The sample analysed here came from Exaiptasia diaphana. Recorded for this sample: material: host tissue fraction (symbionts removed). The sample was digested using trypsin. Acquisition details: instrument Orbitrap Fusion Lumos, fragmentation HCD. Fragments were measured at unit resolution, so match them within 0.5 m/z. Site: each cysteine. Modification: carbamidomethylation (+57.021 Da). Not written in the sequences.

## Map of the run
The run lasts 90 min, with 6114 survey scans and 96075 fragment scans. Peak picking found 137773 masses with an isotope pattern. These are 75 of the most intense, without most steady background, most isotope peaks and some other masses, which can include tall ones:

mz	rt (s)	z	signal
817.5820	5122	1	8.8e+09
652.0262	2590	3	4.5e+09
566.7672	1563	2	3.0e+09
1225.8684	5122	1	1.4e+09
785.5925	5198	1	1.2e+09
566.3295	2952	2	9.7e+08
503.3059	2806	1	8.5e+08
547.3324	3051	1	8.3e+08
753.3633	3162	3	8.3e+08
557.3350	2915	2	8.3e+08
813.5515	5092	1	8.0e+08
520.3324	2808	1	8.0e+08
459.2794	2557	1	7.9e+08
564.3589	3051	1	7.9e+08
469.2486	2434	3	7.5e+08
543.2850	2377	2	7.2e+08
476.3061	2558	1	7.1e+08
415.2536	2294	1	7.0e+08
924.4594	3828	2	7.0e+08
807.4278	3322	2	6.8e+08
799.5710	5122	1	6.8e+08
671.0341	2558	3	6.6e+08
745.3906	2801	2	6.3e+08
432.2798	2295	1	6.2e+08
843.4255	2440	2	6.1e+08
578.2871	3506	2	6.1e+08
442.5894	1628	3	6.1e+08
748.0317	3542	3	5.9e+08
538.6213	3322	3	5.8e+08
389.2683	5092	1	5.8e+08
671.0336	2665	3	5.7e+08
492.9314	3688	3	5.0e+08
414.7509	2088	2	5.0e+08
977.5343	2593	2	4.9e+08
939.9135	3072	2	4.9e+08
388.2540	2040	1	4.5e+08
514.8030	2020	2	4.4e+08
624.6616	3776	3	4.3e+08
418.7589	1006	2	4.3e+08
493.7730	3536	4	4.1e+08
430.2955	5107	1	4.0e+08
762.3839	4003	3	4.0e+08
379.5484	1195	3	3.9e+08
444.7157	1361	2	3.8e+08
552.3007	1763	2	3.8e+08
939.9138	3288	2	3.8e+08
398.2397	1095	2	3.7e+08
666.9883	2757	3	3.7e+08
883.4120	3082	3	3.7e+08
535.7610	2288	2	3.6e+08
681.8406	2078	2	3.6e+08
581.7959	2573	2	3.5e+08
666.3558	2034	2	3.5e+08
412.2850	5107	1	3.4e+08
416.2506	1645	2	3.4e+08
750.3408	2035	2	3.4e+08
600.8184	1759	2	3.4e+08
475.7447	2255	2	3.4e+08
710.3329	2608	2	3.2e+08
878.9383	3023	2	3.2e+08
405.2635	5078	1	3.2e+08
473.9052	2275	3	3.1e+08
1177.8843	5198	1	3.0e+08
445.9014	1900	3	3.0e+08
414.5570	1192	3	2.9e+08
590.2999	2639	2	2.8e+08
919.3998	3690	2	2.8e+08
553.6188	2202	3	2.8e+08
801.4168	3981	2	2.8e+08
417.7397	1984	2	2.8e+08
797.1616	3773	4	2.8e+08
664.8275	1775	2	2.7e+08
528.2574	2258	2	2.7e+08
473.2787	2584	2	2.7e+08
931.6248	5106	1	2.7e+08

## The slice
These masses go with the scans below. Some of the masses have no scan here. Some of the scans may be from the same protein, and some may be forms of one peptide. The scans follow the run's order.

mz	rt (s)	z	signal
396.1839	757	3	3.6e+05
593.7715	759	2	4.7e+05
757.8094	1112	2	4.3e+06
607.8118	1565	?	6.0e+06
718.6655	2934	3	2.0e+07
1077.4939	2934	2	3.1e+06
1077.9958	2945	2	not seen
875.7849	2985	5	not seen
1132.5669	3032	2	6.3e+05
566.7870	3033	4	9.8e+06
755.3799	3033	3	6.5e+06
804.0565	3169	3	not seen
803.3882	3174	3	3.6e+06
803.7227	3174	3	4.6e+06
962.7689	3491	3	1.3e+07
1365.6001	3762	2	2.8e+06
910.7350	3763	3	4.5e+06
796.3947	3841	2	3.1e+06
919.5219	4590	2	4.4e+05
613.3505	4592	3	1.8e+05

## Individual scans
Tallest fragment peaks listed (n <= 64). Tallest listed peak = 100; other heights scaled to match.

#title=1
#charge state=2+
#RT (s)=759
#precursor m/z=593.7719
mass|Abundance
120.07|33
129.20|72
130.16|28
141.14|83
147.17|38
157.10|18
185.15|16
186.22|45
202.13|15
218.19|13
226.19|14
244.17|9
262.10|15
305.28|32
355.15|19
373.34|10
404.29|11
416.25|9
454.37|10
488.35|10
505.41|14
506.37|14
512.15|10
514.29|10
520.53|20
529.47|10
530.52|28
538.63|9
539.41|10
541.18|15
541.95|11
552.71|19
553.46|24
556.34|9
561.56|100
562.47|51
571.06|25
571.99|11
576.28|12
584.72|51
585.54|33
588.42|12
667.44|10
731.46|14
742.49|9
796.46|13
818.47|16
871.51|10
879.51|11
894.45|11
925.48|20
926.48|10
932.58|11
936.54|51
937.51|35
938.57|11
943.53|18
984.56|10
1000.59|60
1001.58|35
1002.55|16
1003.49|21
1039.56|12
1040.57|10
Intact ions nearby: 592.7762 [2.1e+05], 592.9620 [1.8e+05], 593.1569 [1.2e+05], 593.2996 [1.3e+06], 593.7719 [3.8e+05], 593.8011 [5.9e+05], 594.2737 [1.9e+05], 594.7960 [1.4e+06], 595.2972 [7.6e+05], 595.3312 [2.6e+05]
Peptide call: FNEEYDKNK
Estimated probability: 85%
Alternative assignments: none
From: Reticulocalbin-3 (A0A913Y6S9)
Identified fragments: 129.20: y1-H2O, 147.17: y1, 244.17: b2-H2O or y2-NH3, 262.10: b2, 373.34: b3-H2O, 584.72: prec-H2O^2+, 667.44: y5, 796.46: y6, 925.48: y7, 1039.56: y8

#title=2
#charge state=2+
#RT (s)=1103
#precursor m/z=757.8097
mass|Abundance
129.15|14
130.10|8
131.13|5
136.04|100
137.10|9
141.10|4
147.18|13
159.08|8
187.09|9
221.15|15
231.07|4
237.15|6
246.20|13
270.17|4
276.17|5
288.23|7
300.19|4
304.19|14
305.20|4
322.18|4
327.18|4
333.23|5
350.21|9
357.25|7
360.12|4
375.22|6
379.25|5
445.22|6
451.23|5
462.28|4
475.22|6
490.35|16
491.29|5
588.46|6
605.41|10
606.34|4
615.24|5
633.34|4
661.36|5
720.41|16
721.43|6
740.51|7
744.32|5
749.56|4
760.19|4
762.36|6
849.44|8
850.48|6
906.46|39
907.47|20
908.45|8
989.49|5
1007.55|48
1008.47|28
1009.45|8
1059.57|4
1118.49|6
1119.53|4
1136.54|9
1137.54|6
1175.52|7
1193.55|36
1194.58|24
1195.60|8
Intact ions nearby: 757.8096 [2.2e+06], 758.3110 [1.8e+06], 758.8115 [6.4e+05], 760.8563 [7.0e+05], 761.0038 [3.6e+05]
Peptide call: GTYGETGEDDDEVK
Estimated probability: 99%
Alternative assignments: none
From: Reticulocalbin-3 (A0A913Y6S9)
Identified fragments: 129.15: y1-H2O, 136.04: imm Y, 141.10: b2-H2O, 147.18: y1, 159.08: b2, 246.20: y2, 304.19: b3-H2O, 322.18: b3, 357.25: y3-H2O, 375.22: y3, 379.25: b4, 490.35: y4, 605.41: y5, 606.34: y5 iso1, 720.41: y6, 721.43: y6 iso1, 849.44: y7, 906.46: y8, 907.47: y8 iso1, 989.49: y9-H2O, 1007.55: y9, 1008.47: y9 iso1, 1118.49: y10-H2O, 1136.54: y10, 1137.54: y10 iso1, 1175.52: y11-H2O, 1193.55: y11, 1194.58: y11 iso1

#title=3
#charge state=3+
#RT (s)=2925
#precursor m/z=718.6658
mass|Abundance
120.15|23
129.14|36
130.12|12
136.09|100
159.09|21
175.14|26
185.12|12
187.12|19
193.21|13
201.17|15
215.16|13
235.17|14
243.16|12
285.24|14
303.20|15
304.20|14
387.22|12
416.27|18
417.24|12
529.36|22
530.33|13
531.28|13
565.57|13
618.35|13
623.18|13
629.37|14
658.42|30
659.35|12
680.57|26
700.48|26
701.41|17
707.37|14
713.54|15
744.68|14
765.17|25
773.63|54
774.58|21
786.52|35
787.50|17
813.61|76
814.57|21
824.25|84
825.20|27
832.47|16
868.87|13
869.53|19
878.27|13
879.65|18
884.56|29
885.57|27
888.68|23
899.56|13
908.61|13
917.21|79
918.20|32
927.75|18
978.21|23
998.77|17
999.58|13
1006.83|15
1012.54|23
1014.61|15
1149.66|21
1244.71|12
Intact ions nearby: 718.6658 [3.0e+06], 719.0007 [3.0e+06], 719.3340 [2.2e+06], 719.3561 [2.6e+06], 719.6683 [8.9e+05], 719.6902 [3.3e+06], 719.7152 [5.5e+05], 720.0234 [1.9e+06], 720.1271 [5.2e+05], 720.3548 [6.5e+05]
Relative to scan 2, this peptide measures about 639.37 Da heavier. The peaks in common include that scan's b2. Shifted by that mass: that scan's y1 to 786.52 (y6 here), y2 to 885.57 (y7 here), y3 to 1014.61 (y8 here), y5 to 1244.71 (y10 here).
Peptide call: GTYGETGEDDDEVKELLQR
Estimated probability: 99%
Alternative assignments: none
From: Reticulocalbin-3 (A0A913Y6S9)
Identified fragments: 136.09: imm Y, 159.09: b2, 175.14: y1, 303.20: y2, 416.27: y3, 529.36: y4, 565.57: y9^2+, 623.18: y10^2+, 658.42: y5, 659.35: y5 iso1, 680.57: y11^2+, 773.63: y13^2+, 786.52: y6, 787.50: y6 iso1, 813.61: b15^2+, 824.25: y14^2+, 885.57: y7, 888.68: y15^2+, 917.21: y16^2+, 998.77: y17^2+, 1014.61: y8, 1244.71: y10

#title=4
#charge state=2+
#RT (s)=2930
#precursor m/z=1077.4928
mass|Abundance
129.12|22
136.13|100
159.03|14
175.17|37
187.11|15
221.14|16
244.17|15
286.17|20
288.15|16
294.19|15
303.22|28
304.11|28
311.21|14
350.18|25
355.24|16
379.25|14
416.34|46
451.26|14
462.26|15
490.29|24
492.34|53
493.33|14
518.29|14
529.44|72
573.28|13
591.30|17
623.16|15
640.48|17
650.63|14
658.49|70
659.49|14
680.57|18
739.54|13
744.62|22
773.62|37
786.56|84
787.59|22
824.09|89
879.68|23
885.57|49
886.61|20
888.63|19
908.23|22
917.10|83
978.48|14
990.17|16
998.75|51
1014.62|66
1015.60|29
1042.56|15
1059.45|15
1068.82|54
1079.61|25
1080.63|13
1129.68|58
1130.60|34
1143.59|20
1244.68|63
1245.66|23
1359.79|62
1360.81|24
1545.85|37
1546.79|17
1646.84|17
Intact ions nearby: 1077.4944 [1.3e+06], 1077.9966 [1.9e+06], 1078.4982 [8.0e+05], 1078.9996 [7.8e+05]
The same neutral mass as scan 3, at another charge and at about the same time. Shared peaks include scan 3's y10, y10^2+, y11^2+, y13^2+, y14^2+, y15^2+, y16^2+ and y17^2+.
Peptide call: GTYGETGEDDDEVKELLQR
Estimated probability: 99%
Alternative assignments: none
From: Reticulocalbin-3 (A0A913Y6S9)
Identified fragments: 136.13: imm Y, 159.03: b2, 175.17: y1, 286.17: y2-NH3, 294.19: a3, 303.22: y2, 304.11: b3-H2O, 379.25: b4, 416.34: y3, 490.29: b5-H2O, 529.44: y4, 591.30: b6-H2O, 623.16: y10^2+, 640.48: y5-H2O, 658.49: y5, 659.49: y5 iso1, 680.57: y11^2+, 773.62: y13^2+, 786.56: y6, 787.59: y6 iso1, 824.09: y14^2+, 879.68: y15-H2O^2+, 885.57: y7, 886.61: y7 iso1, 888.63: y15^2+, 908.23: y16-H2O^2+, 917.10: y16^2+, 998.75: y17^2+, 1014.62: y8, 1015.60: y8 iso1, 1068.82: prec-H2O^2+, 1129.68: y9, 1130.60: y9 iso1, 1244.68: y10, 1245.66: y10 iso1, 1359.79: y11, 1360.81: y11 iso1, 1545.85: y13, 1546.79: y13 iso1, 1646.84: y14

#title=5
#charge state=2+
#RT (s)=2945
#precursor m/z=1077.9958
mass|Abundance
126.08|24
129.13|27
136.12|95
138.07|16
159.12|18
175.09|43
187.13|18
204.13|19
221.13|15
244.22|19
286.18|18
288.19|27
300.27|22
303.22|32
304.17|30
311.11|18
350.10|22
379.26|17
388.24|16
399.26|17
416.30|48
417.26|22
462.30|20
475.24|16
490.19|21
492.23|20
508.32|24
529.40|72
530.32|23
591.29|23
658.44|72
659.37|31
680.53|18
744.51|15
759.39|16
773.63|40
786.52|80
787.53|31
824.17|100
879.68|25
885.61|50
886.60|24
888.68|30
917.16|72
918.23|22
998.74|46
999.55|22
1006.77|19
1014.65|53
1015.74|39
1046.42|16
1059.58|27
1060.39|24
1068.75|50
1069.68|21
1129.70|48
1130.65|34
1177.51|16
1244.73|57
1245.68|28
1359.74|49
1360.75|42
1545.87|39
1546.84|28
Peptide call: GTYGETGEDDDEVKELLQR picked at isotope +1
Estimated probability: 99%
Alternative assignments: none
From: Reticulocalbin-3 (A0A913Y6S9)
Identified fragments: 136.12: imm Y, 159.12: b2, 175.09: y1, 286.18: y2-NH3, 303.22: y2, 379.26: b4, 399.26: y3-NH3, 416.30: y3, 490.19: b5-H2O, 508.32: b5, 529.40: y4, 530.32: y4 iso1, 591.29: b6-H2O, 658.44: y5, 659.37: y5 iso1, 680.53: y11^2+, 773.63: y13^2+, 786.52: y6, 787.53: y6 iso1, 824.17: y14^2+, 879.68: y15-H2O^2+, 885.61: y7, 886.60: y7 iso1, 888.68: y15^2+, 917.16: y16^2+, 998.74: y17^2+, 1014.65: y8, 1015.74: y8 iso1, 1068.75: prec-H2O^2+, 1129.70: y9, 1130.65: y9 iso1, 1244.73: y10, 1245.68: y10 iso1, 1359.74: y11, 1360.75: y11 iso1, 1545.87: y13, 1546.84: y13 iso1

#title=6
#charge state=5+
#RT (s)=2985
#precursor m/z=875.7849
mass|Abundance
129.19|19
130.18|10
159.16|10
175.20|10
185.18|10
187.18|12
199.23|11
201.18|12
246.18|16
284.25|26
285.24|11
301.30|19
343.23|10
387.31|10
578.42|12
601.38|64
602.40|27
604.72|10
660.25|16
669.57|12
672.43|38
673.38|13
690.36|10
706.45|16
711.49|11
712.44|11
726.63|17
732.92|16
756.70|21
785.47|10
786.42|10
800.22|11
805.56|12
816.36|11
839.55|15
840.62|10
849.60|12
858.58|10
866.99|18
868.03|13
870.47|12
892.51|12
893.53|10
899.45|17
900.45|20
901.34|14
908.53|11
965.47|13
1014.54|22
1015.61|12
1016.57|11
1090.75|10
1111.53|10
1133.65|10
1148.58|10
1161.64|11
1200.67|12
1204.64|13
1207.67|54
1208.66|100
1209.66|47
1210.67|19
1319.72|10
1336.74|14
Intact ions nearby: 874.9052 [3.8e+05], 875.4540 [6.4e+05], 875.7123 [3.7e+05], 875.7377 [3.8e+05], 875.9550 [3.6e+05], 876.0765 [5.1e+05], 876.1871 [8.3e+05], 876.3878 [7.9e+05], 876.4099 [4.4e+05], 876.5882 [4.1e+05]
Peptide call: LADAEHYVDGEHNPEHDHEAFLGDEKEEFDNLAPEEAR
Estimated probability: 99%
Alternative assignments: none
From: Reticulocalbin-3 (A0A913Y6S9)
Identified fragments: 175.20: y1, 185.18: b2, 246.18: y2, 301.30: y5^2+, 343.23: a4, 601.38: y5, 602.40: y5 iso1, 669.57: b12^2+, 672.43: y6, 673.38: y6 iso1, 756.70: b20^3+, 785.47: y7, 816.36: y21^3+, 839.55: b15^2+, 899.45: b8 or y8, 900.45: y23^3+ or b24^3+, 965.47: b17^2+, 1014.54: y9 or b9, 1090.75: y19^2+, 1161.64: y10, 1200.67: b11, 1207.67: b21^2+

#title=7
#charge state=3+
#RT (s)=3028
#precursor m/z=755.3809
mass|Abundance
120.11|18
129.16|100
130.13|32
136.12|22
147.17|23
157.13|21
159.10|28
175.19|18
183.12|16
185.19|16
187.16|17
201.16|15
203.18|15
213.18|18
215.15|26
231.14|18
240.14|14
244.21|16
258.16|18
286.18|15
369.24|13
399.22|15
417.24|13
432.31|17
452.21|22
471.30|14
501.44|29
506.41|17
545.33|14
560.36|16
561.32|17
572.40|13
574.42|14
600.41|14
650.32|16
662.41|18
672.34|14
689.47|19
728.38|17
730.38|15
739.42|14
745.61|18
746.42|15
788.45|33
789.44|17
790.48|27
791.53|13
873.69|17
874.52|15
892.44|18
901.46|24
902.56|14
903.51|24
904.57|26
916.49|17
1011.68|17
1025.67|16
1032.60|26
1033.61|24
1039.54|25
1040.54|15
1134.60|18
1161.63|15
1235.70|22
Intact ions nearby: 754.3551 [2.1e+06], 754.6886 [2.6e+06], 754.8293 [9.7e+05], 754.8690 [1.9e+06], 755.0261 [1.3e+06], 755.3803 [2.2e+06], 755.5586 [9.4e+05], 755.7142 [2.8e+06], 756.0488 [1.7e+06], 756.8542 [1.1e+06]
Peptide call: VDSDKDGAITTEELTEWVKK
Estimated probability: 85%
Alternative assignments: KVDSDKDGAITTEELTEWVK (10%)
From: Reticulocalbin-3 (A0A913Y6S9)
Identified fragments under the best match: 129.16: y1-H2O, 147.17: y1, 159.10: imm W, 187.16: a2, 215.15: b2, 399.22: b4-H2O, 417.24: b4, 545.33: b5, 560.36: y4, 672.34: b13-H2O^2+ or y5-NH3, 689.47: y5, 788.45: b15^2+ or b8, 790.48: y6, 791.53: y6 iso1, 901.46: b9, 902.56: b9 iso1, 903.51: y7, 1025.67: y18^2+, 1032.60: y8, 1161.63: y9

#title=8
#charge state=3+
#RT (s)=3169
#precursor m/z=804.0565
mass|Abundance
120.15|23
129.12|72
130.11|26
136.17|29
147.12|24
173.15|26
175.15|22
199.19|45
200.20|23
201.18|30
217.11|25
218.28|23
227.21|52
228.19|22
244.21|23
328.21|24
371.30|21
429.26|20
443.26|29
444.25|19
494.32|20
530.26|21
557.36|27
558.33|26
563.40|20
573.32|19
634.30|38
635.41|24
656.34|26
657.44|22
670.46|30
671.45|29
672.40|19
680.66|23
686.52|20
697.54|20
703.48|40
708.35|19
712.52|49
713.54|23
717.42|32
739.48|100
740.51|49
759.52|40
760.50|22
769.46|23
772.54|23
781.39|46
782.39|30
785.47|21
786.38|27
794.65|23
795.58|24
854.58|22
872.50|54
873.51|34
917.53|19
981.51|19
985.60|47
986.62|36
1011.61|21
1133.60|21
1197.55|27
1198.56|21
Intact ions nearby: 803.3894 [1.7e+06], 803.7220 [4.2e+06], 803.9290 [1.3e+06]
Peptide call: SEVKEWILPETDSIM(ox)ASEEAK picked at isotope +2
Estimated probability: 99%
Alternative assignments: none
From: Reticulocalbin-3 (A0A913Y6S9)
Identified fragments: 129.12: y1-H2O, 147.12: y1, 199.19: b2-H2O, 201.18: y2-NH3, 217.11: b2, 563.40: y5, 573.32: b5, 634.30: y6, 703.48: y13-H2O^2+, 712.52: y13^2+, 759.52: b6, 760.50: b6 iso1, 781.39: y7, 782.39: y7 iso1, 854.58: b7-H2O, 872.50: b7, 873.51: b7 iso1, 981.51: y9, 985.60: b8, 986.62: b8 iso1, 1197.55: y11, 1198.56: y11 iso1

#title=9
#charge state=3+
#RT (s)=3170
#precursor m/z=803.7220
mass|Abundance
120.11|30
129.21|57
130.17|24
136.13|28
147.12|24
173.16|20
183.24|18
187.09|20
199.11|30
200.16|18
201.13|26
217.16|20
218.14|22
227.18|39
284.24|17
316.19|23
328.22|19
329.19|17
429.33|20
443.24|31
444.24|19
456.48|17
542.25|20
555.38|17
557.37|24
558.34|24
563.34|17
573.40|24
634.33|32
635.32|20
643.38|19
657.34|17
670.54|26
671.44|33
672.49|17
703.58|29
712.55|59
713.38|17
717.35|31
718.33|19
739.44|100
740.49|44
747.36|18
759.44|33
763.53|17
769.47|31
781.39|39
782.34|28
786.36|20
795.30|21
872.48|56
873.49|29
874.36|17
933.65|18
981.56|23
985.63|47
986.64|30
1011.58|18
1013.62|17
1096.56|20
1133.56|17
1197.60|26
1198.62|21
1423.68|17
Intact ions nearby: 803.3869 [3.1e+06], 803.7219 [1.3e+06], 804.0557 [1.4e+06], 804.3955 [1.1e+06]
Peptide call: SEVKEWILPETDSIM(ox)ASEEAK picked at isotope +1
Estimated probability: 99%
Alternative assignments: none
From: Reticulocalbin-3 (A0A913Y6S9)
Identified fragments: 129.21: y1-H2O, 147.12: y1, 199.11: b2-H2O, 201.13: y2-NH3, 217.16: b2, 218.14: y2, 316.19: b3, 555.38: b5-H2O, 563.34: y5, 573.40: b5, 634.33: y6, 657.34: b11^2+, 703.58: y13-H2O^2+, 712.55: y13^2+, 759.44: b6, 781.39: y7, 872.48: b7, 873.49: b7 iso1, 981.56: y9, 985.63: b8, 986.64: b8 iso1, 1096.56: y10 or y19^2+, 1197.60: y11, 1198.62: y11 iso1, 1423.68: y13

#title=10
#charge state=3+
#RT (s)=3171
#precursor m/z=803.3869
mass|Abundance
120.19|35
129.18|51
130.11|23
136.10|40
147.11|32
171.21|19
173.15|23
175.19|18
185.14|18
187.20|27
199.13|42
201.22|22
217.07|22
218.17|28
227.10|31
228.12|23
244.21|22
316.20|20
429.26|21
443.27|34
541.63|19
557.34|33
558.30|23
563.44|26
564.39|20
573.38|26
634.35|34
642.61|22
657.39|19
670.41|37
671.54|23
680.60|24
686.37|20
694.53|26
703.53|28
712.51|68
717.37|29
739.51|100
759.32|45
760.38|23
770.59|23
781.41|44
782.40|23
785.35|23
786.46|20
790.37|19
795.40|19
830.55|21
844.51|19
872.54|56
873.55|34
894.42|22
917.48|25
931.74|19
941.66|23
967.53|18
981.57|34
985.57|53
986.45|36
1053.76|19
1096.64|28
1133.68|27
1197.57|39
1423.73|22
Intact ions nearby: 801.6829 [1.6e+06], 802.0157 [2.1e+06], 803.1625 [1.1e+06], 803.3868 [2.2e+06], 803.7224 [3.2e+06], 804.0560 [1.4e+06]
Peptide call: SEVKEWILPETDSIM(ox)ASEEAK
Estimated probability: 99%
Alternative assignments: none
From: Reticulocalbin-3 (A0A913Y6S9)
Identified fragments: 129.18: y1-H2O, 147.11: y1, 199.13: b2-H2O, 201.22: y2-NH3, 217.07: b2, 218.17: y2, 316.20: b3, 563.44: y5, 573.38: b5, 634.35: y6, 703.53: y13-H2O^2+, 712.51: y13^2+, 759.32: b6, 760.38: b6 iso1, 781.41: y7, 782.40: y7 iso1, 844.51: a7, 872.54: b7, 873.55: b7 iso1, 894.42: y8, 981.57: y9, 985.57: b8, 986.45: b8 iso1, 1197.57: y11, 1423.73: y13

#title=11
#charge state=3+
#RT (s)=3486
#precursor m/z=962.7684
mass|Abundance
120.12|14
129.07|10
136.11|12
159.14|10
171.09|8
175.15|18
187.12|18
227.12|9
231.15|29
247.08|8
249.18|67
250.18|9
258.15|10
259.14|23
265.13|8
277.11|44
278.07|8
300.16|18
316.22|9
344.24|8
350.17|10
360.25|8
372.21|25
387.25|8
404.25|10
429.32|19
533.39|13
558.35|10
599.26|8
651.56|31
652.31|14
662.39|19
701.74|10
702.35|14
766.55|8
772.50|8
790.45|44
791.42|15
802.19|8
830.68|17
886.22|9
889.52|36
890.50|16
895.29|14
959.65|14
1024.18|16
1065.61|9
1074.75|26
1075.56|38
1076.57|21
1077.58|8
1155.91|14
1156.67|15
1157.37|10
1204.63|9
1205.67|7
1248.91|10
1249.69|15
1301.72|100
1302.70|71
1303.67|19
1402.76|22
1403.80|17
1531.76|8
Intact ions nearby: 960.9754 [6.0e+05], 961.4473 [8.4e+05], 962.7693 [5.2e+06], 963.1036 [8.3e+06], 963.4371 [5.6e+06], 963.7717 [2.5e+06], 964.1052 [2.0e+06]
Peptide call: EFLGEYTEEEGAETPEWVQEETKR
Estimated probability: 99%
Alternative assignments: none
From: Reticulocalbin-3 (A0A913Y6S9)
Identified fragments: 120.12: imm F, 136.11: imm Y, 159.14: imm W, 175.15: y1, 249.18: a2, 259.14: b2-H2O, 277.11: b2, 372.21: b3-H2O, 387.25: y3-NH3, 404.25: y3, 429.32: b4-H2O, 533.39: y4, 558.35: b5-H2O, 651.56: y10^2+, 662.39: y5, 766.55: y12^2+, 772.50: y6-H2O, 790.45: y6, 791.42: y6 iso1, 802.19: y13^2+, 830.68: y14^2+, 889.52: y7, 890.50: y7 iso1, 895.29: y15^2+, 959.65: y16^2+, 1024.18: y17^2+, 1065.61: y18-H2O^2+, 1074.75: y18^2+, 1075.56: y8, 1076.57: y8 iso1, 1155.91: y19^2+, 1204.63: y9, 1205.67: y9 iso1, 1248.91: y21^2+, 1301.72: y10, 1302.70: y10 iso1, 1402.76: y11, 1403.80: y11 iso1, 1531.76: y12

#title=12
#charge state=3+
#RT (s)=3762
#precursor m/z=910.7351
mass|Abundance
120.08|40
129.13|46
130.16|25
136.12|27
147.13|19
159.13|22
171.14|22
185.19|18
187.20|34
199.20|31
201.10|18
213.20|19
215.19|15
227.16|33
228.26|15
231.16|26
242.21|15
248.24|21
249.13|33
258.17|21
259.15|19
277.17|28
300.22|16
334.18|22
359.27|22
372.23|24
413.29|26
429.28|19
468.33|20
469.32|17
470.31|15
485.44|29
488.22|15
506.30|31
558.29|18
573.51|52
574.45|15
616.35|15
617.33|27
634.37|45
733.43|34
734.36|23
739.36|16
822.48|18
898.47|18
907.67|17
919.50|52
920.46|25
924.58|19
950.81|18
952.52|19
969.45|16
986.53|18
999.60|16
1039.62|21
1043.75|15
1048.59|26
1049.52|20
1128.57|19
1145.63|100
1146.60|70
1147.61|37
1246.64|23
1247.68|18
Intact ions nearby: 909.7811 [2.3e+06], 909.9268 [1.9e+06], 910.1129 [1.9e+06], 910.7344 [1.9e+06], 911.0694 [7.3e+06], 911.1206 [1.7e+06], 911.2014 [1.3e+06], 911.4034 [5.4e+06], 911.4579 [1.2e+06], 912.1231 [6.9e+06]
Against scan 11, this peptide measures about 156.10 Da lighter. Shared peaks include that scan's b2. Shifted by that mass: scan 11's y3 to 248.24 (y2 here), y5 to 506.30 (y4 here), y6 to 634.37 (y5 here), y7 to 733.43 (y6 here), y8 to 919.50 (y7 here).
Peptide call: EFLGEYTEEEGAETPEWVQEETK
Estimated probability: 99%
Alternative assignments: none
From: Reticulocalbin-3 (A0A913Y6S9)
Identified fragments: 120.08: imm F, 129.13: y1-H2O, 136.12: imm Y, 147.13: y1, 159.13: imm W, 231.16: y2-NH3, 248.24: y2, 249.13: a2, 277.17: b2, 359.27: y3-H2O, 372.23: b3-H2O, 429.28: b4-H2O, 506.30: y4, 558.29: b5-H2O, 573.51: y9^2+, 616.35: y5-H2O, 617.33: y5-NH3, 634.37: y5, 733.43: y6, 739.36: b6, 822.48: b7-H2O, 919.50: y7, 920.46: y7 iso1, 969.45: b8, 999.60: b17^2+, 1048.59: y8, 1049.52: y8 iso1, 1128.57: y9-NH3, 1145.63: y9, 1146.60: y9 iso1, 1246.64: y10, 1247.68: y10 iso1

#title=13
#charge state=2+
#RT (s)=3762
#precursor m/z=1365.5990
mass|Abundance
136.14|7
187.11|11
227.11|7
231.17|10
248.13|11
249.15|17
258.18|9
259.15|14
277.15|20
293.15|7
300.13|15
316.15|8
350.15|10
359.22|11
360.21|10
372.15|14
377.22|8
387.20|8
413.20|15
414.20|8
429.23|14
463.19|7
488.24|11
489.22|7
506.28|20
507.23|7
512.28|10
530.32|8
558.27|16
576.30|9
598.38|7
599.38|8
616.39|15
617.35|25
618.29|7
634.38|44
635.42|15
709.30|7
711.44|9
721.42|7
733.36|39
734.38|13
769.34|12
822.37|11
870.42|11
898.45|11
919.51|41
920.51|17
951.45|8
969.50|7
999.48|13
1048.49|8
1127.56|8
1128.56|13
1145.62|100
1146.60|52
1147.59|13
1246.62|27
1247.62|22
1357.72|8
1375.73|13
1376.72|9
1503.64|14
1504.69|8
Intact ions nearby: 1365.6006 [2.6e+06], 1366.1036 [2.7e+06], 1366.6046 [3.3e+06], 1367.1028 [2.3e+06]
The same neutral mass as scan 12, in a different charge state and at about the same time. Recurring here: that scan's y2, y4, y5, y6, y7, y8, y9 and y10.
Peptide call: EFLGEYTEEEGAETPEWVQEETK
Estimated probability: 99%
Alternative assignments: none
From: Reticulocalbin-3 (A0A913Y6S9)
Identified fragments: 136.14: imm Y, 231.17: y2-NH3, 248.13: y2, 249.15: a2, 259.15: b2-H2O, 277.15: b2, 359.22: y3-H2O, 372.15: b3-H2O, 377.22: y3, 429.23: b4-H2O, 488.24: y4-H2O, 506.28: y4, 507.23: y4 iso1, 558.27: b5-H2O, 576.30: b5, 616.39: y5-H2O, 617.35: y5-NH3, 618.29: y5-NH3 iso1, 634.38: y5, 635.42: y5 iso1, 711.44: a6, 721.42: b6-H2O, 733.36: y6, 734.38: y6 iso1, 822.37: b7-H2O, 919.51: y7, 920.51: y7 iso1, 951.45: b8-H2O, 969.50: b8, 1048.49: y8, 1127.56: y9-H2O, 1128.56: y9-NH3, 1145.62: y9, 1146.60: y9 iso1, 1246.62: y10, 1247.62: y10 iso1, 1357.72: y11-H2O, 1375.73: y11, 1376.72: y11 iso1, 1503.64: y13, 1504.69: y13 iso1

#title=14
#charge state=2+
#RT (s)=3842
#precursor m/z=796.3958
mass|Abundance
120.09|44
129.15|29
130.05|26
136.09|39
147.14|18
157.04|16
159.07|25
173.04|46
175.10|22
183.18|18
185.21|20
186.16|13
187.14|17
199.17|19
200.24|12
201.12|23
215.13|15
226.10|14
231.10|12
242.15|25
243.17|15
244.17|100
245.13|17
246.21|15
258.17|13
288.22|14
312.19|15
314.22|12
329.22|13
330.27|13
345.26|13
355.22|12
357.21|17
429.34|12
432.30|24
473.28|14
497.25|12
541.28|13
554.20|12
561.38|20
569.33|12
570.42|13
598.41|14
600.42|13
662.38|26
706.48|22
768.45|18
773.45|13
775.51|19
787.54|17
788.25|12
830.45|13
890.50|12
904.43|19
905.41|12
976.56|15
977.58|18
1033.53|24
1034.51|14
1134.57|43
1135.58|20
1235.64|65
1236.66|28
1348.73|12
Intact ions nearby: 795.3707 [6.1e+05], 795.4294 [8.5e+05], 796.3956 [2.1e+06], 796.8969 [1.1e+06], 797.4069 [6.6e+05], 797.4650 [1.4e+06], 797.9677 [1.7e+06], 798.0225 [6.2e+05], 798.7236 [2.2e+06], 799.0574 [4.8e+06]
Peptide call: DGAITTEELTEWVK
Estimated probability: 99%
Alternative assignments: none
From: Reticulocalbin-3 (A0A913Y6S9)
Identified fragments: 129.15: y1-H2O, 147.14: y1, 159.07: imm W, 173.04: b2, 226.10: b3-H2O, 244.17: b3, 246.21: y2, 329.22: a4, 357.21: b4, 432.30: y3, 541.28: b6-H2O, 561.38: y4, 662.38: y5, 775.51: y6, 787.54: prec-H2O^2+, 904.43: y7, 905.41: y7 iso1, 1033.53: y8, 1034.51: y8 iso1, 1134.57: y9, 1135.58: y9 iso1, 1235.64: y10, 1236.66: y10 iso1, 1348.73: y11

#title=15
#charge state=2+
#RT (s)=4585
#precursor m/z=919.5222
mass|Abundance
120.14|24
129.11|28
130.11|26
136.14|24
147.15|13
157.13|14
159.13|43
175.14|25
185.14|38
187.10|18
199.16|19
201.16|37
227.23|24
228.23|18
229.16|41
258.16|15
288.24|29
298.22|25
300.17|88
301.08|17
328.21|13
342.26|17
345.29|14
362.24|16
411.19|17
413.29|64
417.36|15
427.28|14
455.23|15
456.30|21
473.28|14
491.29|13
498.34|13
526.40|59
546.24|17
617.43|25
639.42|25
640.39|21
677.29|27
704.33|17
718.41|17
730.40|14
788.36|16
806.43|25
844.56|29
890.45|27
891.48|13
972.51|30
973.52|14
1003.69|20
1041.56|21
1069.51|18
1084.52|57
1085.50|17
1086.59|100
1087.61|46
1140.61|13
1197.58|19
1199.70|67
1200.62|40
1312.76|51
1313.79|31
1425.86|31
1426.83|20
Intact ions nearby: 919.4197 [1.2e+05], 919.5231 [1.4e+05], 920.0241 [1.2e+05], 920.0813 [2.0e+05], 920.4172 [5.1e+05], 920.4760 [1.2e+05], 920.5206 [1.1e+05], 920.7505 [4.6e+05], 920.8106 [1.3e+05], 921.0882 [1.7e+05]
Peptide call: DIAILLINQNIAEEIR
Estimated probability: 99%
Alternative assignments: none
From: V-type proton ATPase subunit F (A0A913Y072)
Identified fragments: 157.13: y1-H2O, 175.14: y1, 201.16: a2, 229.16: b2, 288.24: y2, 300.17: b3, 413.29: b4, 417.36: y3, 498.34: a5, 526.40: b5, 546.24: y4, 617.43: y5, 639.42: b6, 730.40: y6, 844.56: y7, 972.51: y8, 973.52: y8 iso1, 1069.51: y9-NH3, 1086.59: y9, 1087.61: y9 iso1, 1199.70: y10, 1200.62: y10 iso1, 1312.76: y11, 1313.79: y11 iso1, 1425.86: y12, 1426.83: y12 iso1

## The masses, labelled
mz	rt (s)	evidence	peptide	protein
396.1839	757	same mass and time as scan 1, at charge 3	FNEEYDKNK	Reticulocalbin-3 (A0A913Y6S9)
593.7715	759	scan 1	FNEEYDKNK	Reticulocalbin-3 (A0A913Y6S9)
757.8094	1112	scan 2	GTYGETGEDDDEVK	Reticulocalbin-3 (A0A913Y6S9)
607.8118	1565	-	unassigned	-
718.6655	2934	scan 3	GTYGETGEDDDEVKELLQR	Reticulocalbin-3 (A0A913Y6S9)
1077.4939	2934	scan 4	GTYGETGEDDDEVKELLQR	Reticulocalbin-3 (A0A913Y6S9)
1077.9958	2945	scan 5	GTYGETGEDDDEVKELLQR picked at isotope +1	Reticulocalbin-3 (A0A913Y6S9)
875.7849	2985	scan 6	LADAEHYVDGEHNPEHDHEAFLGDEKEEFDNLAPEEAR	Reticulocalbin-3 (A0A913Y6S9)
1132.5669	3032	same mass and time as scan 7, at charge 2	VDSDKDGAITTEELTEWVKK	Reticulocalbin-3 (A0A913Y6S9)
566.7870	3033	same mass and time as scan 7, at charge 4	VDSDKDGAITTEELTEWVKK	Reticulocalbin-3 (A0A913Y6S9)
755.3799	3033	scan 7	VDSDKDGAITTEELTEWVKK	Reticulocalbin-3 (A0A913Y6S9)
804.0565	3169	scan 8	SEVKEWILPETDSIM(ox)ASEEAK picked at isotope +2	Reticulocalbin-3 (A0A913Y6S9)
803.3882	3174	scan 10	SEVKEWILPETDSIM(ox)ASEEAK	Reticulocalbin-3 (A0A913Y6S9)
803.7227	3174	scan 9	SEVKEWILPETDSIM(ox)ASEEAK picked at isotope +1	Reticulocalbin-3 (A0A913Y6S9)
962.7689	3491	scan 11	EFLGEYTEEEGAETPEWVQEETKR	Reticulocalbin-3 (A0A913Y6S9)
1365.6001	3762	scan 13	EFLGEYTEEEGAETPEWVQEETK	Reticulocalbin-3 (A0A913Y6S9)
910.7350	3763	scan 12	EFLGEYTEEEGAETPEWVQEETK	Reticulocalbin-3 (A0A913Y6S9)
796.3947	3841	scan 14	DGAITTEELTEWVK	Reticulocalbin-3 (A0A913Y6S9)
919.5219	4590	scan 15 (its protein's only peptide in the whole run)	DIAILLINQNIAEEIR	V-type proton ATPase subunit F (A0A913Y072) (rests on one peptide)
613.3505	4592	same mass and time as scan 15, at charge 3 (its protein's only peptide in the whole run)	DIAILLINQNIAEEIR	V-type proton ATPase subunit F (A0A913Y072) (rests on one peptide)

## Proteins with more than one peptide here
- Scans 1, 2, 3, 4, 5, 6, 7, 8, 9, 10, 11, 12, 13 and 14: 9 peptides of Reticulocalbin-3 (A0A913Y6S9). These scans cover residues 31-68, 78-97, 130-148, 205-237 and 244-264 of its 308 residues.